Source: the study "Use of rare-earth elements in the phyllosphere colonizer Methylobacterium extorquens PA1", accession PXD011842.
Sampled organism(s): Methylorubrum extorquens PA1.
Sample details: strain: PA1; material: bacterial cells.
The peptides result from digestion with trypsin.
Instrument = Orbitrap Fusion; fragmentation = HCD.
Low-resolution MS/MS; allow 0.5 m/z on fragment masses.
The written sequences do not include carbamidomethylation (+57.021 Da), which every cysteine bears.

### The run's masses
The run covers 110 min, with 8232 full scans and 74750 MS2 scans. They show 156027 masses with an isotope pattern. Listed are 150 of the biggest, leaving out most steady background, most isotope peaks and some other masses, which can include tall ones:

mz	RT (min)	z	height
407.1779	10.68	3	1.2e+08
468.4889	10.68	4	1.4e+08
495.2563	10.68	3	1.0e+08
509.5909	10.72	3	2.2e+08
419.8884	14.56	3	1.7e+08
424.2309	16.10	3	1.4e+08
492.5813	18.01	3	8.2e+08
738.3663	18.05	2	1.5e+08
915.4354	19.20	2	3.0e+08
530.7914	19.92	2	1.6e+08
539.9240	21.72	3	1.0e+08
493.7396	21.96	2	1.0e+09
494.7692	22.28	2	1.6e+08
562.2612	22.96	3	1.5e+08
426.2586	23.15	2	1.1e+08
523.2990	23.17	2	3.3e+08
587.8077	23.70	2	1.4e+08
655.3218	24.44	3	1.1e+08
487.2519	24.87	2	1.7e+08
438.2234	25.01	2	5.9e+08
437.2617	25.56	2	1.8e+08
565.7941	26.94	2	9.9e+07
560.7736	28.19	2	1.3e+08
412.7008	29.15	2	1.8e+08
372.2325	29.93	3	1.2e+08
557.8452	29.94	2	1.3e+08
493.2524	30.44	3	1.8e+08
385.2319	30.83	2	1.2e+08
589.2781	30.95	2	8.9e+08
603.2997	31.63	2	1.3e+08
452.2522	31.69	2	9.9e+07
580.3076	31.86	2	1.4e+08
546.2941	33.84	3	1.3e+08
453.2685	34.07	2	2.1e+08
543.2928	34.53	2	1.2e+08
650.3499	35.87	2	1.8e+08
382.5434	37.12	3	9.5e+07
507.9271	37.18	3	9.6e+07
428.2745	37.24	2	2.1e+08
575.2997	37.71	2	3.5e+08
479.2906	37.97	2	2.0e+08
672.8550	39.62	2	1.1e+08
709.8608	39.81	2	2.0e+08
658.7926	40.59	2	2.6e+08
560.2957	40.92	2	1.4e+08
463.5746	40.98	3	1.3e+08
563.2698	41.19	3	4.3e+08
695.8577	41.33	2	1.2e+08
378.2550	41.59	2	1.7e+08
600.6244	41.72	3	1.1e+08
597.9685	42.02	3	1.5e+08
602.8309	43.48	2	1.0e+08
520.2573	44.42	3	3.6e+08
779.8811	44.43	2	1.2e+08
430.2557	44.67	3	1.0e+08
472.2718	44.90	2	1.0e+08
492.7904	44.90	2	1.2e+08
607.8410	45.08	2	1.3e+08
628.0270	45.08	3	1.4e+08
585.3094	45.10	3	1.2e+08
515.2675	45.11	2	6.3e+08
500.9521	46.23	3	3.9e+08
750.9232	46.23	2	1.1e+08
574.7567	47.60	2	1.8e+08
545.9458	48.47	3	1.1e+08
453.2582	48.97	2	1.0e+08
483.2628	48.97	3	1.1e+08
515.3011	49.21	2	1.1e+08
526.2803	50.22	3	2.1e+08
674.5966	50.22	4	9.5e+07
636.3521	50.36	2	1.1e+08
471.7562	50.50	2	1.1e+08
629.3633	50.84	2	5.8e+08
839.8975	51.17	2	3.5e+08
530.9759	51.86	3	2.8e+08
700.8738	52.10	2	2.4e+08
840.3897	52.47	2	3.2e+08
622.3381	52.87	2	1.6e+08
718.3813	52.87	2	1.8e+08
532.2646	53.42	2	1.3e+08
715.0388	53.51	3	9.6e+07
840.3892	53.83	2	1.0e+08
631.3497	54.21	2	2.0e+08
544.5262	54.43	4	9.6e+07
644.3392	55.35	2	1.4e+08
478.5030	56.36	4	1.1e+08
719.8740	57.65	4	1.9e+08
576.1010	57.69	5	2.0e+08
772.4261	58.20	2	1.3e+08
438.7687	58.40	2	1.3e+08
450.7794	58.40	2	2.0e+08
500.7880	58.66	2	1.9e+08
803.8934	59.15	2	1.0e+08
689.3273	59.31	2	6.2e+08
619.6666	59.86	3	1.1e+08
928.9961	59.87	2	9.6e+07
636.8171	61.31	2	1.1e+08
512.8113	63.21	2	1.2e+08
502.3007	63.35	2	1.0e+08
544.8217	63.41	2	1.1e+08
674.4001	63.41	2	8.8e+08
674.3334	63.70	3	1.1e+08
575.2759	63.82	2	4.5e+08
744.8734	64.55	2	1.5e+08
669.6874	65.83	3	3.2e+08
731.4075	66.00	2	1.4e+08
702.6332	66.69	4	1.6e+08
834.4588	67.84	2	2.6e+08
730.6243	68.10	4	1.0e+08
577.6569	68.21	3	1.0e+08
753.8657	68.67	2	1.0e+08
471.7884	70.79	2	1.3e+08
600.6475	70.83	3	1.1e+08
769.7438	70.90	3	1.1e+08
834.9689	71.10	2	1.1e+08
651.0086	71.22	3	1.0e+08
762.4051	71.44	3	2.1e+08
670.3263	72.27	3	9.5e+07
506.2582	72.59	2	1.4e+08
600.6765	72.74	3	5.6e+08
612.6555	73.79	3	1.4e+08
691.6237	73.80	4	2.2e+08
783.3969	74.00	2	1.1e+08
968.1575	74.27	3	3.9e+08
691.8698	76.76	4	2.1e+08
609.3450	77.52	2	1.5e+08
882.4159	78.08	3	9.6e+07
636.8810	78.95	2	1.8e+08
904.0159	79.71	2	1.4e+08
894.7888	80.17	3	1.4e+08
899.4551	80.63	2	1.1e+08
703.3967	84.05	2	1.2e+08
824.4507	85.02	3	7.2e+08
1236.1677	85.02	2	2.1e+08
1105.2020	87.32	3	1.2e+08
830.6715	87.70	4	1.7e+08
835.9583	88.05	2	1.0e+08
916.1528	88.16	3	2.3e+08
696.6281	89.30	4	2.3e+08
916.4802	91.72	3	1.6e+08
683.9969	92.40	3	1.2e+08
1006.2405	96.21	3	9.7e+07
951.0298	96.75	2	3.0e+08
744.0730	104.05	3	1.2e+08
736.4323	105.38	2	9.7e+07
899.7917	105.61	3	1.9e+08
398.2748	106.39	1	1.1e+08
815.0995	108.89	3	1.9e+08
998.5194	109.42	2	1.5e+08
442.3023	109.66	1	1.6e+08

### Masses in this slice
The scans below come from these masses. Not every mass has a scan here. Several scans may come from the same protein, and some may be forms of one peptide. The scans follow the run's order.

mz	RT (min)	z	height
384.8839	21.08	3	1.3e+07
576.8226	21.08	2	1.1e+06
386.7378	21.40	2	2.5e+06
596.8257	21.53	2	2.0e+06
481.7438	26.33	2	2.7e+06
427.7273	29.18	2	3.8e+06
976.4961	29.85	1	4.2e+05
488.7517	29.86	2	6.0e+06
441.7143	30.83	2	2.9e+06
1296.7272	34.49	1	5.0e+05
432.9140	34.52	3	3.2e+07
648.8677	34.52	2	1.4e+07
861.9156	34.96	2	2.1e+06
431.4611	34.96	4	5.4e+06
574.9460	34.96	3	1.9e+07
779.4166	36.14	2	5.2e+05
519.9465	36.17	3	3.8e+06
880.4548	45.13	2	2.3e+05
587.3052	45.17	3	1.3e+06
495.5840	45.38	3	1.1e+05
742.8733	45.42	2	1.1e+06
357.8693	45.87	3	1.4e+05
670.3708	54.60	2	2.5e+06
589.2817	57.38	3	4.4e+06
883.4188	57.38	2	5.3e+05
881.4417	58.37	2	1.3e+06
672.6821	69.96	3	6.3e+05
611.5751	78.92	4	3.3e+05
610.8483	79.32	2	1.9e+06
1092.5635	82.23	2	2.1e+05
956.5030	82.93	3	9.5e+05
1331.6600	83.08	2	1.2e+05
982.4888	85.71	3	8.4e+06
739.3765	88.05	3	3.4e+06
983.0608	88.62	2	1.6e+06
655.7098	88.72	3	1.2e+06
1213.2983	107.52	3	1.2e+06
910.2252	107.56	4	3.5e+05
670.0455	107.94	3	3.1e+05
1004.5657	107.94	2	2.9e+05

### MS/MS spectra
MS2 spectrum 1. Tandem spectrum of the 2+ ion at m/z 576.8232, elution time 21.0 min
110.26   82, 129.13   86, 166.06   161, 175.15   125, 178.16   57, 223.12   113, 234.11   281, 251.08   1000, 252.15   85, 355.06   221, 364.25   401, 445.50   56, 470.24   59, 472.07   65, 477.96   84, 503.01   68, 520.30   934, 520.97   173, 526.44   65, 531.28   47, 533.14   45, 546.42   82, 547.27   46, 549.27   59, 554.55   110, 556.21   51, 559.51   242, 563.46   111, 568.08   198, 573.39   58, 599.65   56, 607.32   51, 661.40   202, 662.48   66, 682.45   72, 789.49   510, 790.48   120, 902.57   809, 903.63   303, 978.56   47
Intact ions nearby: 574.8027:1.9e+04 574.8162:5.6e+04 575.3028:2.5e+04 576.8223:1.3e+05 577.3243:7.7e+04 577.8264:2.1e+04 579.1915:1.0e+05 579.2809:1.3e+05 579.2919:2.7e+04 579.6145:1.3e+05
Proposed peptides:
1. LHLKDEIER 0.99
Ions assigned: 175.15 (y1 +R) | 546.42 (y4 +EIE) | 661.40 (y5 +D) | 789.49 (y6 +K) | 902.57 (y7 +L) | 520.30 (y8²⁺ +H) | 251.08 (b2 +LH) | 364.25 (b3 +L) | 607.32 (b5 +KD) | 978.56 (b8 +EIE) | 223.12 (a2) | 568.08 (precursor-H2O²⁺) | 110.26 (imm. H) | 662.48 (y5 isotope) | 790.48 (y6 isotope) | 903.63 (y7 isotope)

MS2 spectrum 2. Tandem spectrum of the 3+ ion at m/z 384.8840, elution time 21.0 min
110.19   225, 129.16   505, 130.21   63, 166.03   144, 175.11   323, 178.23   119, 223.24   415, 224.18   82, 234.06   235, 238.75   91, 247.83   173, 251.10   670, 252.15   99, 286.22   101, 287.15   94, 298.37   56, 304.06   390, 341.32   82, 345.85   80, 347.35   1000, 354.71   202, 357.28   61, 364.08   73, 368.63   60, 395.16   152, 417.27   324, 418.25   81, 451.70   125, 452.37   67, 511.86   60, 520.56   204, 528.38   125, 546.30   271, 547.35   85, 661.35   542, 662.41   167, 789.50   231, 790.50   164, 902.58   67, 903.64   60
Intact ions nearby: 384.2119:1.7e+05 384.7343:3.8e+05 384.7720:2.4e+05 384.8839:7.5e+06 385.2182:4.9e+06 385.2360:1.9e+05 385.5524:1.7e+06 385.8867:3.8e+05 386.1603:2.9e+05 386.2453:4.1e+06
Same neutral mass as scan 1, at another charge and at about the same time. Recurring here: scan 1's b2, y1, y4, y5, y6, y7 and y8²⁺.
Proposed peptides:
1. LHLKDEIER 0.99
Ions assigned: 175.11 (y1 +R) | 417.27 (y3 +IE) | 546.30 (y4 +E) | 661.35 (y5 +D) | 789.50 (y6 +K) | 395.16 (y6²⁺) | 902.58 (y7 +L) | 451.70 (y7²⁺) | 520.56 (y8²⁺ +H) | 347.35 (y8³⁺) | 251.10 (b2 +LH) | 368.63 (b6²⁺) | 286.22 (y2-H2O) | 223.24 (a2) | 304.06 (y2 or b5²⁺) | 110.19 (imm. H) | 418.25 (y3 isotope) | 547.35 (y4 isotope) | 662.41 (y5 isotope)

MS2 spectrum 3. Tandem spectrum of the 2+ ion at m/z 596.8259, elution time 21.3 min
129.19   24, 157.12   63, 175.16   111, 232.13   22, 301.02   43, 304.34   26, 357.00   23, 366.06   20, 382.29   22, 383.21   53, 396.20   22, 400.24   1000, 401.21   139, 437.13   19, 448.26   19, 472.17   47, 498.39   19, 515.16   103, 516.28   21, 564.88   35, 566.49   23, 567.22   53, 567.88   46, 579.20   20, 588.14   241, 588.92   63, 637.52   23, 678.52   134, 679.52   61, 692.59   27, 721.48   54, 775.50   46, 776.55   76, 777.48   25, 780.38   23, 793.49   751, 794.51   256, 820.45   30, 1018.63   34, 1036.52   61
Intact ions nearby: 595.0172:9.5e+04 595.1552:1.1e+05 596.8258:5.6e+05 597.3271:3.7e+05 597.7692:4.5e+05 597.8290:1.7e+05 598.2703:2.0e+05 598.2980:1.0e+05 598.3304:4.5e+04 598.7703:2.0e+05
Proposed peptides:
1. RPLPVDDPQR 0.90
Ions assigned: 175.16 (y1 +R) | 400.24 (y3 +PQ) | 515.16 (y4 +D) | 1036.52 (y9) | 678.52 (b6) | 793.49 (b7 +D) | 157.12 (y1-H2O) | 382.29 (y3-H2O) | 383.21 (y3-NH3) | 775.50 (b7-H2O) | 776.55 (b7-NH3) | 129.19 (a1) | 588.14 (precursor-H2O²⁺) | 401.21 (y3 isotope) | 516.28 (y4 isotope) | 679.52 (b6 isotope) | 777.48 (b7-NH3 isotope) | 794.51 (b7 isotope)

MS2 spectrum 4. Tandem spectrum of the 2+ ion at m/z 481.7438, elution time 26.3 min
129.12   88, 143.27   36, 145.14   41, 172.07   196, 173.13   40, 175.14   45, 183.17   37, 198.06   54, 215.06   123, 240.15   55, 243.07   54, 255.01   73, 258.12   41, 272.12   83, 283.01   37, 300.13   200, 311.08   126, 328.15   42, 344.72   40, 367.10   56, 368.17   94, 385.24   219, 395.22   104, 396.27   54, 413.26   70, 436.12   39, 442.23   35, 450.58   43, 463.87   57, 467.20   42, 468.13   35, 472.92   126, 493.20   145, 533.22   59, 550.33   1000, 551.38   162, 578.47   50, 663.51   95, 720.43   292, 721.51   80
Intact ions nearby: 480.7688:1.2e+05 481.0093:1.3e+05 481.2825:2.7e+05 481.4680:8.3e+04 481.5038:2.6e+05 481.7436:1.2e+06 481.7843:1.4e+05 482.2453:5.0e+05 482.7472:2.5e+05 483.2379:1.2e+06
Proposed peptides:
1. GGGAGIGGGGFR 0.99
Ions assigned: 175.14 (y1 +R) | 436.12 (y4 +GGF) | 493.20 (y5 +G) | 550.33 (y6 +G) | 663.51 (y7 +I) | 720.43 (y8 +G) | 172.07 (b3 +GGG) | 243.07 (b4 +A) | 300.13 (b5 +G) | 413.26 (b6 +I) | 533.22 (y6-NH3) | 395.22 (b6-H2O) | 215.06 (a4) | 272.12 (a5) | 385.24 (a6) | 442.23 (a7) | 472.92 (precursor-H2O²⁺) | 551.38 (y6 isotope) | 721.51 (y8 isotope)

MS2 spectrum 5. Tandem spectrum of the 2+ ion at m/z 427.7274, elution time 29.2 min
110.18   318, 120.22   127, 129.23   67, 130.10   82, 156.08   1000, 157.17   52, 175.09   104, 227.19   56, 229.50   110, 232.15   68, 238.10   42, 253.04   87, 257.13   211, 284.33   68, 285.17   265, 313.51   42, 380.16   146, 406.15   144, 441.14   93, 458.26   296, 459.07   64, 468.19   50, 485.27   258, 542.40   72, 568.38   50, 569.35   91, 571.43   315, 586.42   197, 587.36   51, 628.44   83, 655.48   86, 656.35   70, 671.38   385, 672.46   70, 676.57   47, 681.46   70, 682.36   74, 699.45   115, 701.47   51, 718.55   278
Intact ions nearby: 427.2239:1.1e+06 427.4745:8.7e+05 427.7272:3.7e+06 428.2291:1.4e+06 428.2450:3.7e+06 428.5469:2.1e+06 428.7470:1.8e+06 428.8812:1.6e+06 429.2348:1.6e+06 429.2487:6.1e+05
Proposed peptides:
1. [+43.0058]-LRGDTLH 0.75
Ions assigned: 156.08 (y1 +H) | 542.40 (y5) | 157.17 (b1 +[+43.0058]-L) | 586.42 (b5) | 699.45 (b6 +L) | 468.19 (b4-NH3) | 568.38 (b5-H2O) | 569.35 (b5-NH3) | 682.36 (b6-NH3) | 129.23 (a1) | 285.17 (a2) | 485.27 (y4 or b4) | 110.18 (imm. H) | 587.36 (b5 isotope)

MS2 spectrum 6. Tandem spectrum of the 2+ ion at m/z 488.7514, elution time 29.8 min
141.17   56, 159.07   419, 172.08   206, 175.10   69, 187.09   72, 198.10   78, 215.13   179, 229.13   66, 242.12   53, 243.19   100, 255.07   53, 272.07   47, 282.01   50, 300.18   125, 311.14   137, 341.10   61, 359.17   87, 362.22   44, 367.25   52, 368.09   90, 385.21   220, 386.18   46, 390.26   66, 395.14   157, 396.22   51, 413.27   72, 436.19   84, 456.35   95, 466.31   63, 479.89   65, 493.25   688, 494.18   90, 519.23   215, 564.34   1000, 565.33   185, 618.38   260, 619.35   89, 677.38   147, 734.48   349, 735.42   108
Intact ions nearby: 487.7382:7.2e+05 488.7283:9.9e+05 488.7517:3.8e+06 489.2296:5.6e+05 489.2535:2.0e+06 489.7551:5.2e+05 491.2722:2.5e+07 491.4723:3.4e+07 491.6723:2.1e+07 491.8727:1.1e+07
Proposed peptides:
1. GGGAGLAGGGFR 0.99
Ions assigned: 175.10 (y1 +R) | 436.19 (y4 +GGF) | 493.25 (y5 +G) | 564.34 (y6 +A) | 677.38 (y7 +L) | 734.48 (y8 +G) | 368.09 (y8²⁺) | 172.08 (b3 +GGG) | 243.19 (b4 +A) | 300.18 (b5 +G) | 413.27 (b6 +L) | 362.22 (y3-NH3) | 466.31 (b7-H2O) | 215.13 (a4) | 456.35 (a7) | 479.89 (precursor-H2O²⁺) | 494.18 (y5 isotope) | 565.33 (y6 isotope) | 735.42 (y8 isotope)

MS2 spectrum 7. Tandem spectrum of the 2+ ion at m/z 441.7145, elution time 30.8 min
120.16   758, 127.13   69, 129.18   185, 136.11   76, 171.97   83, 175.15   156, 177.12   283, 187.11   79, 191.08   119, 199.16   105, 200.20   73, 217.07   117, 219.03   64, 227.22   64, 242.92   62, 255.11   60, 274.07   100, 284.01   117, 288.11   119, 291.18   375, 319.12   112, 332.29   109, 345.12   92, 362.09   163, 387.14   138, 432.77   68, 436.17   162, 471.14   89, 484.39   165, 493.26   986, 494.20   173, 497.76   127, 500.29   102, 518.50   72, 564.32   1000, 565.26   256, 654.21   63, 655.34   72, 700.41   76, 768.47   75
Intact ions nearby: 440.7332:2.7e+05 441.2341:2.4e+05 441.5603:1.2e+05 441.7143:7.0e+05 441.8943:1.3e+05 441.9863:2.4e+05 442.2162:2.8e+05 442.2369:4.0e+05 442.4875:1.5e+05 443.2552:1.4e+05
Proposed peptides:
1. GGGFAGGGFR 0.99
Ions assigned: 175.15 (y1 +R) | 436.17 (y4 +GGF) | 493.26 (y5 +G) | 564.32 (y6 +A) | 768.47 (y8 +GF) | 171.97 (b3 +GGG) | 319.12 (b4 +F) | 291.18 (a4) | 432.77 (precursor-H2O²⁺) | 120.16 (imm. F) | 494.20 (y5 isotope) | 565.26 (y6 isotope)

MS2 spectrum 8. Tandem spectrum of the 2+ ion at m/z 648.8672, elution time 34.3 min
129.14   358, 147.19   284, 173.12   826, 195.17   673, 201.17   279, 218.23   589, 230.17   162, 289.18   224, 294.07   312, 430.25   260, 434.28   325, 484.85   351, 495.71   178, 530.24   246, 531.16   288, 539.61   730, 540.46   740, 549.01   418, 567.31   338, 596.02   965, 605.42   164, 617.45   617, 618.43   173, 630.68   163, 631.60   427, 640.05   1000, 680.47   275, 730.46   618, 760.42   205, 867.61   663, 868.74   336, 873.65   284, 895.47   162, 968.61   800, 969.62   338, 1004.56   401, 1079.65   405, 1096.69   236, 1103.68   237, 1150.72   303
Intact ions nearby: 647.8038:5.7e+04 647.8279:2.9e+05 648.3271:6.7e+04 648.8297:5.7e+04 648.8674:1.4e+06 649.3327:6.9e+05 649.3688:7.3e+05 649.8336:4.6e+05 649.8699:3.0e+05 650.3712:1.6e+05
Proposed peptides:
1. SLQTHLSQLAAK 0.99
Ions assigned: 147.19 (y1 +K) | 218.23 (y2 +A) | 289.18 (y3 +A) | 530.24 (y5 +QL) | 617.45 (y6 +S) | 730.46 (y7 +L) | 867.61 (y8 +H) | 434.28 (y8²⁺) | 968.61 (y9 +T) | 484.85 (y9²⁺) | 1096.69 (y10 +Q) | 549.01 (y10²⁺) | 605.42 (y11²⁺ +L) | 201.17 (b2 +SL) | 430.25 (b4 +QT) | 567.31 (b5 +H) | 680.47 (b6 +L) | 895.47 (b8 +SQ) | 1079.65 (b10 +LA) | 1150.72 (b11 +A) | 129.14 (y1-H2O) | 173.12 (a2) | 640.05 (precursor-H2O²⁺) | 618.43 (y6 isotope) | 868.74 (y8 isotope) | 969.62 (y9 isotope)

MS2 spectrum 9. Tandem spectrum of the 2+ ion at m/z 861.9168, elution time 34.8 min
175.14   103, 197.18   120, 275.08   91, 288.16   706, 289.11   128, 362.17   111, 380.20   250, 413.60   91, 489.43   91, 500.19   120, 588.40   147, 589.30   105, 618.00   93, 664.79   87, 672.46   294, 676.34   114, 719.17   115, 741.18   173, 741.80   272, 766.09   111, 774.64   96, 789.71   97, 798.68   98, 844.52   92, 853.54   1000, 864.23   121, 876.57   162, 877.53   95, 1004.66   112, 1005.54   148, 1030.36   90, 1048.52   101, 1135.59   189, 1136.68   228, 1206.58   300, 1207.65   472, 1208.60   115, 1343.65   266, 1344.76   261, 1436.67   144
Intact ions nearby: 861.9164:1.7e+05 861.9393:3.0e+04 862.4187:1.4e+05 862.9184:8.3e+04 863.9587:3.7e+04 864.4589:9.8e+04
Proposed peptides:
1. ELHHAMQSLASDDLR 0.99
Ions assigned: 175.14 (y1 +R) | 288.16 (y2 +L) | 676.34 (y6) | 876.57 (y8 +SL) | 1004.66 (y9 +Q) | 1135.59 (y10 +M) | 1206.58 (y11 +A) | 1343.65 (y12 +H) | 672.46 (y12²⁺) | 741.18 (y13²⁺ +H) | 380.20 (b3 +ELH) | 588.40 (b5 +HA) | 362.17 (b3-H2O) | 500.19 (y4-H2O or b4-NH3) | 877.53 (y8 isotope) | 1344.76 (y12 isotope)

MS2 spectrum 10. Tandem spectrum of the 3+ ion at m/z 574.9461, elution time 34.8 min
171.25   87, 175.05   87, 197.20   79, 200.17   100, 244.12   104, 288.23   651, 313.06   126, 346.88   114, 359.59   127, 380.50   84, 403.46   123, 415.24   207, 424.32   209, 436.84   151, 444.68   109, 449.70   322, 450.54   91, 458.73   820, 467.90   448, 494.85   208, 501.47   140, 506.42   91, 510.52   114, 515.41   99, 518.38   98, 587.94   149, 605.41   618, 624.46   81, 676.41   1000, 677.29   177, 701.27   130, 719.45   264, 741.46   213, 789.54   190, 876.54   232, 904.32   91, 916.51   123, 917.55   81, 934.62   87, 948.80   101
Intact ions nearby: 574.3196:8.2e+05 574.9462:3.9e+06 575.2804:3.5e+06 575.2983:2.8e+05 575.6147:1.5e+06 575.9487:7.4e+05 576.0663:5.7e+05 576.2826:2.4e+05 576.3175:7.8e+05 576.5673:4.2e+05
Same neutral mass as scan 9, at another charge and at about the same time. The peaks in common include scan 9's y2, y6 and y8.
Proposed peptides:
1. ELHHAMQSLASDDLR 0.99
Ions assigned: 288.23 (y2 +LR) | 403.46 (y3 +D) | 518.38 (y4 +D) | 605.41 (y5 +S) | 676.41 (y6 +A) | 789.54 (y7 +L) | 876.54 (y8 +S) | 719.45 (b6) | 424.32 (b7²⁺ +Q) | 934.62 (b8 +S) | 467.90 (b8²⁺) | 415.24 (b7-H2O²⁺) | 916.51 (b8-H2O) | 458.73 (b8-H2O²⁺) | 515.41 (b9-H2O²⁺) | 677.29 (y6 isotope) | 917.55 (b8-H2O isotope)

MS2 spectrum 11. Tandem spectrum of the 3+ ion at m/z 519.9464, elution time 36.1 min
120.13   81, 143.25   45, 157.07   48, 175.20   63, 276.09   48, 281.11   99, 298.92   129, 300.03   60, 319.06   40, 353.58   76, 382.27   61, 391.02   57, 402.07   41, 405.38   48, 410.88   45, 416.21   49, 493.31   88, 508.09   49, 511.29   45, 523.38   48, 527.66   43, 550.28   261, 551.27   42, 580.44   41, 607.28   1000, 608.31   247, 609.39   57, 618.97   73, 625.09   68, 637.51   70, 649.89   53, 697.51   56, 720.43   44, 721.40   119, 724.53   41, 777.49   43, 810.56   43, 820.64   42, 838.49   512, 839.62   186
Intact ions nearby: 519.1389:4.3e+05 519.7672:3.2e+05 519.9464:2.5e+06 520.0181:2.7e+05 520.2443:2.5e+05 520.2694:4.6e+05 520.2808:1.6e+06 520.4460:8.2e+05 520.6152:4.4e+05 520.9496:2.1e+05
Proposed peptides:
1. RPIGVGGSGGLGGGNFR 0.99
Ions assigned: 175.20 (y1 +R) | 493.31 (y4 +GNF) | 550.28 (y5 +G) | 607.28 (y6 +G) | 720.43 (y7 +L) | 777.49 (y8 +G) | 523.38 (b5) | 580.44 (b6 +G) | 637.51 (b7 +G) | 724.53 (b8 +S) | 838.49 (b10 +GG) | 618.97 (b15²⁺) | 382.27 (b9-H2O²⁺) | 120.13 (imm. F) | 551.27 (y5 isotope) | 608.31 (y6 isotope) | 839.62 (b10 isotope)

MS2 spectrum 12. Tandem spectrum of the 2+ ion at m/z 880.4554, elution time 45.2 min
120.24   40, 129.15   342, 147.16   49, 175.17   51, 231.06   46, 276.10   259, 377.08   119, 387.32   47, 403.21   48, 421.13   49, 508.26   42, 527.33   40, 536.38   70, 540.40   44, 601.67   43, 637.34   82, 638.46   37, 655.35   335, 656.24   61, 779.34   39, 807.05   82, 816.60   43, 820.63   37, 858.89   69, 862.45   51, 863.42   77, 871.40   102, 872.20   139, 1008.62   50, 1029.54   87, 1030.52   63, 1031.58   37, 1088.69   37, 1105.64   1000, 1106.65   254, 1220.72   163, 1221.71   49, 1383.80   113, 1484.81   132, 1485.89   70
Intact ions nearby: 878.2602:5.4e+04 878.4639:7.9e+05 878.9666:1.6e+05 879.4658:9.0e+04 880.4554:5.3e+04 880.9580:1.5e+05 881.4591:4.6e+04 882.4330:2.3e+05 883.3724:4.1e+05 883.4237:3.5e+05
Proposed peptides:
1. FKTYDPQTQTYIVR 0.99
Ions assigned: 175.17 (y1 +R) | 387.32 (y3 +IV) | 779.34 (y6 +QTY) | 1008.62 (y8 +QT) | 1105.64 (y9 +P) | 1220.72 (y10 +D) | 1383.80 (y11 +Y) | 1484.81 (y12 +T) | 807.05 (y13²⁺ +K) | 276.10 (b2 +FK) | 377.08 (b3 +T) | 540.40 (b4 +Y) | 655.35 (b5 +D) | 1088.69 (y9-NH3) | 637.34 (b5-H2O) | 871.40 (precursor-H2O²⁺) | 656.24 (b5 isotope) | 1106.65 (y9 isotope) | 1221.71 (y10 isotope) | 1485.89 (y12 isotope)

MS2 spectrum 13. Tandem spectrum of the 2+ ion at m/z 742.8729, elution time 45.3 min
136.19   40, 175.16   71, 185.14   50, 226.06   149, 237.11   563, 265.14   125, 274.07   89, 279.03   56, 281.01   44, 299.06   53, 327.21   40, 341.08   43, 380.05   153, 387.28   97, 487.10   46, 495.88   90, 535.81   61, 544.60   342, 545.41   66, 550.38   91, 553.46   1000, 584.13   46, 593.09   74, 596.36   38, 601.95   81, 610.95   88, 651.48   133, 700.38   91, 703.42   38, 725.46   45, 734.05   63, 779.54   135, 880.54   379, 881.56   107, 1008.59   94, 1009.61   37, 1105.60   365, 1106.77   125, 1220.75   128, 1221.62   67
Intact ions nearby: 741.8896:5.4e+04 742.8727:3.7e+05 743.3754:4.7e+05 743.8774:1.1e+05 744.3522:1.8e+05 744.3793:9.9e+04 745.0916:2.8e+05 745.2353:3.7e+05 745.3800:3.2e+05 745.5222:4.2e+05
Compared with scan 12, this peptide measures about 275.17 Da lighter. Shared peaks include scan 12's y1, y3, y6, y8, y9 and y10. Moved by the same mass: that scan's b4 to 265.14 (b2 here), b5 to 380.05 (b3 here).
Proposed peptides:
1. TYDPQTQTYIVR 0.99
Ions assigned: 175.16 (y1 +R) | 274.07 (y2 +V) | 387.28 (y3 +I) | 550.38 (y4 +Y) | 651.48 (y5 +T) | 779.54 (y6 +Q) | 880.54 (y7 +T) | 1008.59 (y8 +Q) | 1105.60 (y9 +P) | 553.46 (y9²⁺) | 1220.75 (y10 +D) | 610.95 (y10²⁺) | 265.14 (b2 +TY) | 380.05 (b3 +D) | 495.88 (y8-H2O²⁺) | 544.60 (y9-H2O²⁺) | 601.95 (y10-H2O²⁺) | 237.11 (a2) | 734.05 (precursor-H2O²⁺) | 136.19 (imm. Y) | 881.56 (y7 isotope) | 1009.61 (y8 isotope) | 1106.77 (y9 isotope) | 1221.62 (y10 isotope)

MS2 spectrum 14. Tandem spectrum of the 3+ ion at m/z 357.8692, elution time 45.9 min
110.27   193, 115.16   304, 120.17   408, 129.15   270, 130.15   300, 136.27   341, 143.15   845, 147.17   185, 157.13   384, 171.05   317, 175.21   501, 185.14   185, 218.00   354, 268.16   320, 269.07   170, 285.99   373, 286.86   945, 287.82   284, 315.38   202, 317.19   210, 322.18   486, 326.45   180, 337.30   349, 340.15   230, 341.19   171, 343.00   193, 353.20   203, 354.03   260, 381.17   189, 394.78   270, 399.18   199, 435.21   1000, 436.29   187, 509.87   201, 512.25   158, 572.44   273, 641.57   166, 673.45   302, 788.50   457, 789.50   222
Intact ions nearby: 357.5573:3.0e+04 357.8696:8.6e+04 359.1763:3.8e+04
Proposed peptides:
1. IAVDTHIFR 0.99
Ions assigned: 175.21 (y1 +R) | 322.18 (y2 +F) | 435.21 (y3 +I) | 572.44 (y4 +H) | 286.86 (y4²⁺) | 673.45 (y5 +T) | 337.30 (y5²⁺) | 788.50 (y6 +D) | 394.78 (y6²⁺) | 185.14 (b2 +IA) | 399.18 (b4 +VD) | 157.13 (y1-H2O or a2) | 110.27 (imm. H) | 120.17 (imm. F) | 436.29 (y3 isotope) | 789.50 (y6 isotope)

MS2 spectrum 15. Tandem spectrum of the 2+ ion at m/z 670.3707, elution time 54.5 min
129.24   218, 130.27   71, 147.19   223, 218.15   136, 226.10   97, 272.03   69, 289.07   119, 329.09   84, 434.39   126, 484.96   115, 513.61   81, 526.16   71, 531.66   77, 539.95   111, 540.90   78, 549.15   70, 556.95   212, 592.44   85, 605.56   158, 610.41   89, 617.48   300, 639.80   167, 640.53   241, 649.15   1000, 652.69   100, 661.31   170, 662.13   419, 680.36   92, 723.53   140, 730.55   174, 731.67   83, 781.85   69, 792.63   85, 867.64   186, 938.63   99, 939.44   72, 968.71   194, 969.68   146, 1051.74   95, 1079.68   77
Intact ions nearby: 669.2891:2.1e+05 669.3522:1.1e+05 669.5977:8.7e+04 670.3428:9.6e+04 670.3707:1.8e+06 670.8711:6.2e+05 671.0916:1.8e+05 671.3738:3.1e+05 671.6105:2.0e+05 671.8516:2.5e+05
Compared with scan 8, the neutral mass is about 43.01 Da heavier. Shared peaks include scan 8's y6, y7, y8, y8²⁺, y9, y9²⁺, y10²⁺ and y11²⁺. Shifted by that mass: that scan's b5 to 610.41, b6 to 723.53, b8 to 938.63.
Proposed peptides:
1. [+43.0058]-SLQTHLSQLAAK 0.85
Ions assigned: 147.19 (y1 +K) | 218.15 (y2 +A) | 617.48 (y6) | 730.55 (y7 +L) | 867.64 (y8 +H) | 434.39 (y8²⁺) | 968.71 (y9 +T) | 484.96 (y9²⁺) | 549.15 (y10²⁺ +Q) | 605.56 (y11²⁺ +L) | 610.41 (b5) | 723.53 (b6 +L) | 938.63 (b8 +SQ) | 1051.74 (b9 +L) | 129.24 (y1-H2O) | 1079.68 (y10-NH3) | 539.95 (y10-H2O²⁺) | 226.10 (b2-H2O) | 592.44 (b5-H2O) | 661.31 (precursor-H2O²⁺) | 731.67 (y7 isotope) | 939.44 (b8 isotope) | 969.68 (y9 isotope)

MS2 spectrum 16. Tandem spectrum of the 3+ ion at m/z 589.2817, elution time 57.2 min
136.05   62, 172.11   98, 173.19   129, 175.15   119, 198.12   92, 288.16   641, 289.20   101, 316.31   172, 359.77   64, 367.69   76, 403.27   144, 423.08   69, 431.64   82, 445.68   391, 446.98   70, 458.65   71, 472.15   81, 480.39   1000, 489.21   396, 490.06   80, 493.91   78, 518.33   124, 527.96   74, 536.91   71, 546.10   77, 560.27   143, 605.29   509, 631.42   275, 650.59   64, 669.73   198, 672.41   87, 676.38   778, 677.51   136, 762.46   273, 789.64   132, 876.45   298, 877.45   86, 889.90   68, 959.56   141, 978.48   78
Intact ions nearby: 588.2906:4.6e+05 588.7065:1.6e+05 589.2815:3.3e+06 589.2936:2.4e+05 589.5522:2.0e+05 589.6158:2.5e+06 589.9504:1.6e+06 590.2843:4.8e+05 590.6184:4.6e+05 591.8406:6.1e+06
Relative to scan 9, the neutral mass is about 43.00 Da heavier. Recurring here: that scan's y1, y2, y6, y8 and y12²⁺. Moved by the same mass: scan 9's b5 to 631.42.
Proposed peptides:
1. [+43.0058]-ELHHAMQSLASDDLR 0.85
Ions assigned: 175.15 (y1 +R) | 288.16 (y2 +L) | 403.27 (y3 +D) | 518.33 (y4 +D) | 605.29 (y5 +S) | 676.38 (y6 +A) | 876.45 (y8 +SL) | 672.41 (y12²⁺) | 173.19 (b1 +[+43.0058]-E) | 560.27 (b4 +LHH) | 631.42 (b5 +A) | 316.31 (b5²⁺) | 762.46 (b6 +M) | 445.68 (b7²⁺ +Q) | 489.21 (b8²⁺ +S) | 546.10 (b9²⁺ +L) | 480.39 (b8-H2O²⁺) | 536.91 (b9-H2O²⁺) | 677.51 (y6 isotope) | 877.45 (y8 isotope)

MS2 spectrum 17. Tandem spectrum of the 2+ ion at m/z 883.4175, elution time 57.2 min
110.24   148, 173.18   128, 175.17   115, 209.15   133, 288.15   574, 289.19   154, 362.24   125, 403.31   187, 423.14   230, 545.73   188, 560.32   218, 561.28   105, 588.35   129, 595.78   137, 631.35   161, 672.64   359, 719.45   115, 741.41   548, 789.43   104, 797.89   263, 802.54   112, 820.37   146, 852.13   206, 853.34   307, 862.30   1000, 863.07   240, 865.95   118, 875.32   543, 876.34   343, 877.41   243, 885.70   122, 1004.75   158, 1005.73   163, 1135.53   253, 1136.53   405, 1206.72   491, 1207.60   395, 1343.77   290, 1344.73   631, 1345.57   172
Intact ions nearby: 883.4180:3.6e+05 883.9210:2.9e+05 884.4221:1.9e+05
Same neutral mass as scan 16, at another charge and at about the same time. The peaks in common include scan 16's b1, b4, b5, b9²⁺, y1, y2, y3 and y12²⁺.
Proposed peptides:
1. [+43.0058]-ELHHAMQSLASDDLR 0.80
Ions assigned: 175.17 (y1 +R) | 288.15 (y2 +L) | 403.31 (y3 +D) | 789.43 (y7) | 1004.75 (y9 +QS) | 1135.53 (y10 +M) | 1206.72 (y11 +A) | 1343.77 (y12 +H) | 672.64 (y12²⁺) | 797.89 (y14²⁺ +LH) | 173.18 (b1 +[+43.0058]-E) | 423.14 (b3 +LH) | 560.32 (b4 +H) | 631.35 (b5 +A) | 545.73 (b9²⁺) | 588.35 (y5-NH3) | 875.32 (precursor-NH3²⁺) | 110.24 (imm. H) | 561.28 (b4 isotope) | 1207.60 (y11 isotope)

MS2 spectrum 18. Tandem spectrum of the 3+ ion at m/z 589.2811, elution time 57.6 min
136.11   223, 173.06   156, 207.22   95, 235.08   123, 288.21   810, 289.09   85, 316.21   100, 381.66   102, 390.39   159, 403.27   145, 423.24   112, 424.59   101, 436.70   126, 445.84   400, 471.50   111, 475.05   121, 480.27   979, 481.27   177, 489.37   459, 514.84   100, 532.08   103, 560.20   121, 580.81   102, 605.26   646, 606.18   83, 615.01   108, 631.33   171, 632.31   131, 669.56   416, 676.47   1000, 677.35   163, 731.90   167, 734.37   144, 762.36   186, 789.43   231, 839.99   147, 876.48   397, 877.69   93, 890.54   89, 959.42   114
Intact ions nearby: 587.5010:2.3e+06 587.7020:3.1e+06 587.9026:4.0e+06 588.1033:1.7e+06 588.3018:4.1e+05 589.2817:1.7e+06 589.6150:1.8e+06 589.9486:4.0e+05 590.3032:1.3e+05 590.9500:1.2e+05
Same precursor as scan 16 and at about the same time. The peaks in common include scan 16's b6, b7²⁺, b8²⁺, y2, y3, y5, y6 and y8.
Proposed peptides:
1. [+43.0058]-ELHHAMQSLASDDLR 0.85
Ions assigned: 288.21 (y2 +LR) | 403.27 (y3 +D) | 605.26 (y5 +SD) | 676.47 (y6 +A) | 789.43 (y7 +L) | 876.48 (y8 +S) | 532.08 (y14³⁺) | 173.06 (b1 +[+43.0058]-E) | 423.24 (b3 +LH) | 560.20 (b4 +H) | 631.33 (b5 +A) | 316.21 (b5²⁺) | 762.36 (b6 +M) | 381.66 (b6²⁺) | 890.54 (b7 +Q) | 445.84 (b7²⁺) | 489.37 (b8²⁺ +S) | 436.70 (b7-H2O²⁺) | 959.42 (b8-H2O) | 480.27 (b8-H2O²⁺) | 734.37 (a6) | 606.18 (y5 isotope) | 677.35 (y6 isotope)

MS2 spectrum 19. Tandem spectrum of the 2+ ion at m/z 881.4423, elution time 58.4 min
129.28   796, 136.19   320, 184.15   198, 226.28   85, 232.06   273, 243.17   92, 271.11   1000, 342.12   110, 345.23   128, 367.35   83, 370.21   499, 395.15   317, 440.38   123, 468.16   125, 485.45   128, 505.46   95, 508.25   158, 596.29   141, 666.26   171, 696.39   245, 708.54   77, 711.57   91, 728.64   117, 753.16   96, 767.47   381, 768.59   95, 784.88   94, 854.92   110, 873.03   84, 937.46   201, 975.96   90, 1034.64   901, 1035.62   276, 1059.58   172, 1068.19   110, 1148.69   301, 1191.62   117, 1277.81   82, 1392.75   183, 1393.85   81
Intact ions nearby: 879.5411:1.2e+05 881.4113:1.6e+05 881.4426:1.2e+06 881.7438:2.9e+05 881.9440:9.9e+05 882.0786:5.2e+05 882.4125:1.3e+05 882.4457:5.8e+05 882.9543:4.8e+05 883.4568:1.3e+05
Proposed peptides: no reliable match

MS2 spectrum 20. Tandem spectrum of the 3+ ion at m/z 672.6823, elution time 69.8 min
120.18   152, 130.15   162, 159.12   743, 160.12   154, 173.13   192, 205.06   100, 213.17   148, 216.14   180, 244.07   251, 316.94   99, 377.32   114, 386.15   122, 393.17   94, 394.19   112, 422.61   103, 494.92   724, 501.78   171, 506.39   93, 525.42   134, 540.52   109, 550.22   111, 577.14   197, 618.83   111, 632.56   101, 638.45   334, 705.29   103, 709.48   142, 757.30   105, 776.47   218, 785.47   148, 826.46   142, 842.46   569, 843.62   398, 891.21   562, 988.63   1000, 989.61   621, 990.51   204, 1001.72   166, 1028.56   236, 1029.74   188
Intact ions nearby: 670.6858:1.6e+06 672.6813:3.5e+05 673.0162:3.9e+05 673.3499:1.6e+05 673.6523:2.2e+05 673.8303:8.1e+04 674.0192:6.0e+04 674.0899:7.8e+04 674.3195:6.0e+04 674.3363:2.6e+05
Proposed peptides:
1. RAPSILFGWPDAQAETTR 0.99
Ions assigned: 377.32 (y3 +TTR) | 506.39 (y4 +E) | 577.14 (y5 +A) | 705.29 (y6 +Q) | 776.47 (y7 +A) | 891.21 (y8 +D) | 988.63 (y9 +P) | 494.92 (y9²⁺) | 525.42 (b5) | 638.45 (b6 +L) | 785.47 (b7 +F) | 393.17 (b7²⁺) | 842.46 (b8 +G) | 1028.56 (b9 +W) | 394.19 (b4-H2O) | 120.18 (imm. F) | 159.12 (imm. W) | 843.62 (b8 isotope) | 989.61 (y9 isotope) | 1029.74 (b9 isotope)

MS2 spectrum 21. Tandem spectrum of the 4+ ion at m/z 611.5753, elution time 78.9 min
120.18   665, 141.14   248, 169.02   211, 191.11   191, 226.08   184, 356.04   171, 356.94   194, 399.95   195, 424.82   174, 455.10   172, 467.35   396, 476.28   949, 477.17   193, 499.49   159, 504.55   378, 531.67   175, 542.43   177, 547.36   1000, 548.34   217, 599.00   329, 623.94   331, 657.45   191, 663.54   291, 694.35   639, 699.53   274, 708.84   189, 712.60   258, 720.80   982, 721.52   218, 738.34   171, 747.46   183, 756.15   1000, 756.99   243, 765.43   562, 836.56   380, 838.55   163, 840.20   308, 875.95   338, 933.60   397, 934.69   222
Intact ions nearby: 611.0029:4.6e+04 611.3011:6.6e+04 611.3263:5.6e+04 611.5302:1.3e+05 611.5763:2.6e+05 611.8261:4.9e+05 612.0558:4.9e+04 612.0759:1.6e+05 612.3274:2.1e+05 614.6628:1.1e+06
Proposed peptides:
1. VKAREDVVEGLENAPAAFAGMLR 0.99
Ions assigned: 476.28 (y4) | 547.36 (y5 +A) | 694.35 (y6 +F) | 765.43 (y7 +A) | 836.56 (y8 +A) | 933.60 (y9 +P) | 467.35 (y9²⁺) | 699.53 (b6) | 542.43 (b10²⁺) | 599.00 (b11²⁺ +L) | 663.54 (b12²⁺ +E) | 720.80 (b13²⁺ +N) | 756.15 (b14²⁺ +A) | 504.55 (b14³⁺) | 840.20 (b16²⁺ +PA) | 875.95 (b17²⁺ +A) | 399.95 (b7²⁺ or b11³⁺) | 120.18 (imm. F) | 477.17 (y4 isotope) | 548.34 (y5 isotope) | 934.69 (y9 isotope)

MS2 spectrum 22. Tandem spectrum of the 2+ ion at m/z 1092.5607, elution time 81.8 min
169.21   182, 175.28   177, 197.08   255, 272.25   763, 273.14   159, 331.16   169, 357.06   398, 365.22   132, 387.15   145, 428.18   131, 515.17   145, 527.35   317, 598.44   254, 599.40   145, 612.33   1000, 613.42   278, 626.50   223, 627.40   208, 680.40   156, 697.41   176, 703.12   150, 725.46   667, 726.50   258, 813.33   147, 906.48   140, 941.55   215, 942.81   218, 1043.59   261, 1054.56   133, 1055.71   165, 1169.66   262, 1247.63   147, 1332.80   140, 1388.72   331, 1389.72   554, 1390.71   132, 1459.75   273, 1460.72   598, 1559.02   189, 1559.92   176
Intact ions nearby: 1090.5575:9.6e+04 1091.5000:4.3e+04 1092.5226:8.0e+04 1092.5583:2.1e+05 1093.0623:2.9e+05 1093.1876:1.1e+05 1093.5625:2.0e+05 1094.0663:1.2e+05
Proposed peptides:
1. VPVCGLVAGYNLSELPAGPDR 0.99
Ions assigned: 175.28 (y1 +R) | 387.15 (y3 +PD) | 515.17 (y5 +AG) | 612.33 (y6 +P) | 941.55 (y9 +SEL) | 1054.56 (y10 +L) | 1388.72 (y13 +GYN) | 1559.02 (y15 +VA) | 197.08 (b2 +VP) | 626.50 (b6) | 272.25 (y2-H2O) | 169.21 (a2) | 598.44 (a6) | 697.41 (a7) | 725.46 (y7 or b7) | 1459.75 (y14 or b14) | 613.42 (y6 isotope) | 1559.92 (y15 isotope)

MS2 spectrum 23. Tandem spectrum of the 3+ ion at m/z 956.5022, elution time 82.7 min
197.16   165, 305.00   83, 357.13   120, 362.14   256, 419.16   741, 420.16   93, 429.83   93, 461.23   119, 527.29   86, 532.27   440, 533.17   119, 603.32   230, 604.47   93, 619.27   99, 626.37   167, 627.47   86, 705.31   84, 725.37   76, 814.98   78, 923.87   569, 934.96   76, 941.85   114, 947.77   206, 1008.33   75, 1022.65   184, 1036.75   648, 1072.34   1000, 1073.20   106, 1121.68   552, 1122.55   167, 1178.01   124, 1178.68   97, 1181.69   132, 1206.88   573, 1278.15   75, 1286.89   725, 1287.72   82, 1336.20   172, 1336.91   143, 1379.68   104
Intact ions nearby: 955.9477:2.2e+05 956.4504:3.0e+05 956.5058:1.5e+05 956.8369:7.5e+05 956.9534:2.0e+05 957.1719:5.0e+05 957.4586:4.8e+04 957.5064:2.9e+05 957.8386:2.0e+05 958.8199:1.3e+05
Proposed peptides:
1. VPVCGLVAGYNLSELPAGPDRSPVLMR 0.90
Ions assigned: 419.16 (y3 +LMR) | 429.83 (y7²⁺) | 705.31 (y13²⁺) | 1008.33 (y18²⁺) | 1036.75 (y19²⁺ +G) | 1072.34 (y20²⁺ +A) | 1121.68 (y21²⁺ +V) | 1178.01 (y22²⁺ +L) | 1206.88 (y23²⁺ +G) | 1286.89 (y24²⁺ +C) | 1336.20 (y25²⁺ +V) | 923.87 (y26³⁺ +P) | 197.16 (b2 +VP) | 626.37 (b6) | 725.37 (b7 +V) | 1181.69 (y11-NH3) | 420.16 (y3 isotope) | 627.47 (b6 isotope)

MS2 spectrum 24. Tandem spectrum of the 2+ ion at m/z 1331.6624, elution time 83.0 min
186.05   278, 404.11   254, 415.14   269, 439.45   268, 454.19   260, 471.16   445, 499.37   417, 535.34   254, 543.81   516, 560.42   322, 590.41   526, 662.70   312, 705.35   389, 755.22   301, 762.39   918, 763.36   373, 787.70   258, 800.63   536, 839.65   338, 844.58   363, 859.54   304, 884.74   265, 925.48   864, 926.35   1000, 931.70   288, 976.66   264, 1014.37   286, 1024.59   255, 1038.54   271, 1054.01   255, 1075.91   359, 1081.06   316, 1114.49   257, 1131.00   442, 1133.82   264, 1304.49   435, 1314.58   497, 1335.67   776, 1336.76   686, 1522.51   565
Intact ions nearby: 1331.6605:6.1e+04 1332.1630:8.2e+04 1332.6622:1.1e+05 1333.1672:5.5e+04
Proposed peptides:
1. VVSNVICQALADAPVTVYGDGEQTR 0.90
Ions assigned: 404.11 (y3 +QTR) | 590.41 (y5 +GE) | 705.35 (y6 +D) | 762.39 (y7 +G) | 925.48 (y8 +Y) | 1024.59 (y9 +V) | 499.37 (b5) | 763.36 (y7 isotope)

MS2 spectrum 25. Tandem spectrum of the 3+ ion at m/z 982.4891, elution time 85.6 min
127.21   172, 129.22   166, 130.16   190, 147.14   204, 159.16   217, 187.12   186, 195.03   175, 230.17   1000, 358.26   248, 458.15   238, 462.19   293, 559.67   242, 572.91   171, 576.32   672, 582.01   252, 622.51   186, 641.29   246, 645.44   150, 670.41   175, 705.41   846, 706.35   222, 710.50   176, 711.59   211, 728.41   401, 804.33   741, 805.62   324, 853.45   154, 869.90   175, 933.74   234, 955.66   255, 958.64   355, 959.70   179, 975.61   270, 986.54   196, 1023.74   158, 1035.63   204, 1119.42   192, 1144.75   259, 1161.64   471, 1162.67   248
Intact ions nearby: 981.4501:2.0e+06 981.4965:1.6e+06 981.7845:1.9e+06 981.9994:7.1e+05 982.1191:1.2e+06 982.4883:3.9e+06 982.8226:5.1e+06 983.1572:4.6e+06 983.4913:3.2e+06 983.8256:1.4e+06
Proposed peptides: not identified

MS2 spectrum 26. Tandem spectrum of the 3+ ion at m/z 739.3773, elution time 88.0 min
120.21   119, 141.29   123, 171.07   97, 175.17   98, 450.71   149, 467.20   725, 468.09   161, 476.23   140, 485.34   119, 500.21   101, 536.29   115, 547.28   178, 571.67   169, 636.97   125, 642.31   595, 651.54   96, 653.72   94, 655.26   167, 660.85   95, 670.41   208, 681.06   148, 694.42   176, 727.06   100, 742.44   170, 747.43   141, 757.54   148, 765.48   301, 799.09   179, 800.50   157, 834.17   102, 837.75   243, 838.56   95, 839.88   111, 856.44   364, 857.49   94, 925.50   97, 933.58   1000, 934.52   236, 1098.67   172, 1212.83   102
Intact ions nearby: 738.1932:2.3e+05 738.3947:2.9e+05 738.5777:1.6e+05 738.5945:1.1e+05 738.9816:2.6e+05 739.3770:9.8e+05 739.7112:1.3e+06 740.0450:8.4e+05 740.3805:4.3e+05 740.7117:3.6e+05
Relative to scan 21, the neutral mass is about 227.16 Da lighter. Recurring here: scan 21's y4, y5, y6, y7, y9 and y9²⁺. Shifted by that mass, divided by the ion's charge: that scan's b11²⁺ to 485.34 (b9²⁺ here), b14²⁺ to 642.31 (b12²⁺ here).
Proposed peptides:
1. AREDVVEGLENAPAAFAGMLR 0.99
Ions assigned: 175.17 (y1 +R) | 476.23 (y4 +GML) | 547.28 (y5 +A) | 694.42 (y6 +F) | 765.48 (y7 +A) | 933.58 (y9 +PA) | 467.20 (y9²⁺) | 681.06 (y13²⁺) | 670.41 (b6) | 856.44 (b8 +EG) | 485.34 (b9²⁺ +L) | 1098.67 (b10 +E) | 1212.83 (b11 +N) | 642.31 (b12²⁺ +A) | 747.43 (y7-H2O) | 120.21 (imm. F) | 857.49 (b8 isotope) | 934.52 (y9 isotope)

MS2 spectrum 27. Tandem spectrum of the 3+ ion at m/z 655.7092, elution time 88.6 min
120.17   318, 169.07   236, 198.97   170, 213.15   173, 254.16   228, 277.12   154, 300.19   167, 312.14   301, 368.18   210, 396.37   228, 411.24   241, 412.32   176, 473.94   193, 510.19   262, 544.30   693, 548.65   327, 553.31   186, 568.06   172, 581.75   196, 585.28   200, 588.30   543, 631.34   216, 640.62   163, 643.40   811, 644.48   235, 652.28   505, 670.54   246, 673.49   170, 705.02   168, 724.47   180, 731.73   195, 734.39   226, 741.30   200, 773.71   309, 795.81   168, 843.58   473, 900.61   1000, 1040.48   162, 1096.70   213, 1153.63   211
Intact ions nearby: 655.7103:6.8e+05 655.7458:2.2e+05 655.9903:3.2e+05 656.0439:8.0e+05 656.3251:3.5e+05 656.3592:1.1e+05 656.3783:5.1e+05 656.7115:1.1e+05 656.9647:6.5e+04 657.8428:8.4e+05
Proposed peptides:
1. ETVVVAAAAGPVGSLVGQIAR 0.90
Ions assigned: 544.30 (y5) | 643.40 (y6 +V) | 843.58 (y8 +SL) | 900.61 (y9 +G) | 1096.70 (y11 +PV) | 548.65 (y11²⁺) | 1153.63 (y12 +G) | 670.54 (b7) | 741.30 (b8 +A) | 213.15 (b2-H2O) | 312.14 (b3-H2O) | 411.24 (b4-H2O) | 510.19 (b5-H2O) | 644.48 (y6 isotope)

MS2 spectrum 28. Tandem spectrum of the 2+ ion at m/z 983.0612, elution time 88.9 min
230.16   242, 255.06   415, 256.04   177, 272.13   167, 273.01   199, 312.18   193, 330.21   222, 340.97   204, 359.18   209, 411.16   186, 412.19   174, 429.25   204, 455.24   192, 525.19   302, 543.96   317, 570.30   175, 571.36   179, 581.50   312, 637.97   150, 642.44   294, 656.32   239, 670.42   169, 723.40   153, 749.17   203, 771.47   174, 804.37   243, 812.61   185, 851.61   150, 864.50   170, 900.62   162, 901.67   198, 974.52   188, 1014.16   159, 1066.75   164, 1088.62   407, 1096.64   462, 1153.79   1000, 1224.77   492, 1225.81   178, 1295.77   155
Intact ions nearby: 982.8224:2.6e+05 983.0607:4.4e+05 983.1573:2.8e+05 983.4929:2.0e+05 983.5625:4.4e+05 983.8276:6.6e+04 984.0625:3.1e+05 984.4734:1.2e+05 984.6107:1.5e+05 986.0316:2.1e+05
Same neutral mass as scan 27, in a different charge state and at about the same time. Recurring here: scan 27's b7, y9, y11 and y12.
Proposed peptides:
1. ETVVVAAAAGPVGSLVGQIAR 0.90
Ions assigned: 359.18 (y3 +IAR) | 900.62 (y9) | 1096.64 (y11 +PV) | 1153.79 (y12 +G) | 1224.77 (y13 +A) | 1295.77 (y14 +A) | 330.21 (b3 +ETV) | 429.25 (b4 +V) | 670.42 (b7 +VAA) | 812.61 (b9 +AA) | 312.18 (b3-H2O) | 411.16 (b4-H2O) | 581.50 (b6-H2O) | 723.40 (b8-H2O) | 851.61 (b10-H2O) | 571.36 (a6) | 642.44 (a7) | 1225.81 (y13 isotope)

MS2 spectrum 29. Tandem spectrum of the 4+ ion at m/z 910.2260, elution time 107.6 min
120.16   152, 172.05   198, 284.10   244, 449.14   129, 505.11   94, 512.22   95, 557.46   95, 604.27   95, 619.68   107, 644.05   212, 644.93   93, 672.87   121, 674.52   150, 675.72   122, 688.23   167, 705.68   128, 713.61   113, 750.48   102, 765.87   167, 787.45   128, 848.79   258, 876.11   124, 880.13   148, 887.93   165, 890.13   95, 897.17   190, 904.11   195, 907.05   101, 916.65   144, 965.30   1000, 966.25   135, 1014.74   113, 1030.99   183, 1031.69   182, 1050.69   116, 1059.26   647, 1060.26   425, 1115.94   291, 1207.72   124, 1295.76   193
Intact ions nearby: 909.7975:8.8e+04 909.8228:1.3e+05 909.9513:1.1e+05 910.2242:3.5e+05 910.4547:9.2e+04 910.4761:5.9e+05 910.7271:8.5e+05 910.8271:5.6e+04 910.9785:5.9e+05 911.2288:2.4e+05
Proposed peptides:
1. IDPADGPPSQFLGILGMPGMTAYTGLLEIGRPQPK 0.90
Ions assigned: 1207.72 (y11) | 604.27 (y11²⁺) | 916.65 (y17²⁺) | 965.30 (y18²⁺ +P) | 644.05 (y18³⁺) | 1030.99 (y19²⁺ +M) | 1059.26 (y20²⁺ +G) | 1115.94 (y21²⁺ +L) | 512.22 (b5) | 1295.76 (b13) | 904.11 (b18²⁺) | 887.93 (y16²⁺ or y25³⁺) | 120.16 (imm. F)

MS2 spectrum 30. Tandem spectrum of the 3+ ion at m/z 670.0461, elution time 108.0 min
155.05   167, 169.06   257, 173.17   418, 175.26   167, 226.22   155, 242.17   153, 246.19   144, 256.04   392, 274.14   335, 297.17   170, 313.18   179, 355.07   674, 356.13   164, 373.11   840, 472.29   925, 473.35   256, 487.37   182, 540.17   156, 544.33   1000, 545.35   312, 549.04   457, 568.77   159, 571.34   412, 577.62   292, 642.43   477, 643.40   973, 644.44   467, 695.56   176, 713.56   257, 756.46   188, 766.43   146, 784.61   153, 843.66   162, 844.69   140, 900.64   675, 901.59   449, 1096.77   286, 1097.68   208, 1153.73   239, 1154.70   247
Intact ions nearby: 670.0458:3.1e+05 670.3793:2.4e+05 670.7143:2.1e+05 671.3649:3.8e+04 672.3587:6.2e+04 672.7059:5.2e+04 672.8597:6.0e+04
Compared with scan 28, this peptide measures about 43.01 Da heavier. The peaks in common include scan 28's y9, y11 and y12. Moved by the same mass: that scan's b3 to 373.11, b4 to 472.29, b7 to 713.56.
Proposed peptides:
1. [+43.0058]-ETVVVAAAAGPVGSLVGQIAR 0.90
Ions assigned: 175.26 (y1 +R) | 246.19 (y2 +A) | 487.37 (y4 +QI) | 544.33 (y5 +G) | 643.40 (y6 +V) | 843.66 (y8 +SL) | 900.64 (y9 +G) | 1096.77 (y11 +PV) | 549.04 (y11²⁺) | 1153.73 (y12 +G) | 577.62 (y12²⁺) | 173.17 (b1 +[+43.0058]-E) | 274.14 (b2 +T) | 373.11 (b3 +V) | 472.29 (b4 +V) | 571.34 (b5 +V) | 642.43 (b6 +A) | 713.56 (b7 +A) | 784.61 (b8 +A) | 256.04 (b2-H2O) | 766.43 (b8-H2O) | 756.46 (y7 or a8) | 473.35 (b4 isotope) | 545.35 (y5 isotope) | 644.44 (y6 isotope) | 901.59 (y9 isotope) | 1097.68 (y11 isotope)

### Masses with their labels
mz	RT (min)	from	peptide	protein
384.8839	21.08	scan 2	LHLKDEIER	DUF465 domain-containing protein (A0A1S1P3E3)
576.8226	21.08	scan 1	LHLKDEIER	DUF465 domain-containing protein (A0A1S1P3E3)
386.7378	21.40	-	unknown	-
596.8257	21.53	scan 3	RPLPVDDPQR	UDP-glucuronate decarboxylase (A0A2N9AH43)
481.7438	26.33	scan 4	GGGAGIGGGGFR	Lectin-like protein BA14k (A0AAX3WA02)
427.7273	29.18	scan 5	[+43.0058]-LRGDTLH (uncertain)	DUF465 domain-containing protein (A0A1S1P3E3), if the peptide is right
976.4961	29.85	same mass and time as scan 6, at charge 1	GGGAGLAGGGFR	Lectin-like protein BA14k (A0AAX3WA02)
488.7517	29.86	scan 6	GGGAGLAGGGFR	Lectin-like protein BA14k (A0AAX3WA02)
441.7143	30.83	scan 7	GGGFAGGGFR	Lectin-like protein BA14k (A0AAX3WA02)
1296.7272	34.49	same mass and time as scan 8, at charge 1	SLQTHLSQLAAK	DUF465 domain-containing protein (A0A1S1P3E3)
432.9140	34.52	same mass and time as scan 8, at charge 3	SLQTHLSQLAAK	DUF465 domain-containing protein (A0A1S1P3E3)
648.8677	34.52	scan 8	SLQTHLSQLAAK	DUF465 domain-containing protein (A0A1S1P3E3)
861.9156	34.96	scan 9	ELHHAMQSLASDDLR	DUF465 domain-containing protein (A0A1S1P3E3)
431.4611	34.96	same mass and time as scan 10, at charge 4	ELHHAMQSLASDDLR	DUF465 domain-containing protein (A0A1S1P3E3)
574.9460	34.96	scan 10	ELHHAMQSLASDDLR	DUF465 domain-containing protein (A0A1S1P3E3)
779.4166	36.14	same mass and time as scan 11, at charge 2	RPIGVGGSGGLGGGNFR	Lectin-like protein BA14k (A0AAX3WA02)
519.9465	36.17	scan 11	RPIGVGGSGGLGGGNFR	Lectin-like protein BA14k (A0AAX3WA02)
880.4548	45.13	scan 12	FKTYDPQTQTYIVR	Lectin-like protein BA14k (A0AAX3WA02)
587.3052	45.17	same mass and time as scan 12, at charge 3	FKTYDPQTQTYIVR	Lectin-like protein BA14k (A0AAX3WA02)
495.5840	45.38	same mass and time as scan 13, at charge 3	TYDPQTQTYIVR	Lectin-like protein BA14k (A0AAX3WA02)
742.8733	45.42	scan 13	TYDPQTQTYIVR	Lectin-like protein BA14k (A0AAX3WA02)
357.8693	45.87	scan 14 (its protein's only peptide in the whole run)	IAVDTHIFR	nth (rests on one peptide)
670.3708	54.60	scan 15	[+43.0058]-SLQTHLSQLAAK	DUF465 domain-containing protein (A0A1S1P3E3)
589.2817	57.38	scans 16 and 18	[+43.0058]-ELHHAMQSLASDDLR	DUF465 domain-containing protein (A0A1S1P3E3)
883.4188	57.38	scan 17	[+43.0058]-ELHHAMQSLASDDLR (uncertain)	DUF465 domain-containing protein (A0A1S1P3E3), if the peptide is right
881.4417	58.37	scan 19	unknown	-
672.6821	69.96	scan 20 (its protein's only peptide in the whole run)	RAPSILFGWPDAQAETTR	Cytochrome ubiquinol oxidase subunit I (A0AAX3WBQ8) (rests on one peptide)
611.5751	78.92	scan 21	VKAREDVVEGLENAPAAFAGMLR	NADP-dependent oxidoreductase (A0A1S1NZV0)
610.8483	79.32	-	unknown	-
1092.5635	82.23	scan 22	VPVCGLVAGYNLSELPAGPDR	NADP-dependent oxidoreductase (A0A1S1NZV0)
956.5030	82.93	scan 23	VPVCGLVAGYNLSELPAGPDRSPVLMR	NADP-dependent oxidoreductase (A0A1S1NZV0)
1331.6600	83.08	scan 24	VVSNVICQALADAPVTVYGDGEQTR	UDP-glucuronate decarboxylase (A0A2N9AH43)
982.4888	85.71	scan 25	unknown	-
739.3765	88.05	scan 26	AREDVVEGLENAPAAFAGMLR	NADP-dependent oxidoreductase (A0A1S1NZV0)
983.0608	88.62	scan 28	ETVVVAAAAGPVGSLVGQIAR	NADP-dependent oxidoreductase (A0A1S1NZV0)
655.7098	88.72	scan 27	ETVVVAAAAGPVGSLVGQIAR	NADP-dependent oxidoreductase (A0A1S1NZV0)
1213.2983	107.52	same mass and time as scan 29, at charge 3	IDPADGPPSQFLGILGMPGMTAYTGLLEIGRPQPK	NADP-dependent oxidoreductase (A0A1S1NZV0)
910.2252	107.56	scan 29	IDPADGPPSQFLGILGMPGMTAYTGLLEIGRPQPK	NADP-dependent oxidoreductase (A0A1S1NZV0)
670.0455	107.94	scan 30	[+43.0058]-ETVVVAAAAGPVGSLVGQIAR	NADP-dependent oxidoreductase (A0A1S1NZV0)
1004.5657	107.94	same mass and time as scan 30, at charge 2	[+43.0058]-ETVVVAAAAGPVGSLVGQIAR	NADP-dependent oxidoreductase (A0A1S1NZV0)

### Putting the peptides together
- Scans 1, 2, 8, 9, 10, 15, 16 and 18: 3 peptides of DUF465 domain-containing protein (BK022_16775, A0A1S1P3E3, Methylorubrum extorquens). These scans cover residues 2-13, 20-34 and 43-51 of its 58 residues. Scans 5 and 17 may belong here too.
- Scans 3 and 24: 2 peptides of UDP-glucuronate decarboxylase (TK0001_0086, A0A2N9AH43, Methylorubrum extorquens). These scans cover residues 192-216 and 272-281 of its 346 residues.
- Scans 4, 6, 7, 11, 12 and 13: 6 peptides of Lectin-like protein BA14k (KEC54_17715, A0AAX3WA02, Methylorubrum extorquens). These scans cover residues 25-41, 55-88 and 224-237 of its 245 residues.
- Scans 21, 22, 23, 26, 27, 28, 29 and 30: 6 peptides of NADP-dependent oxidoreductase (BK022_26070, A0A1S1NZV0, Methylorubrum extorquens). These scans cover residues 113-168, 241-267 and 304-326 of its 338 residues.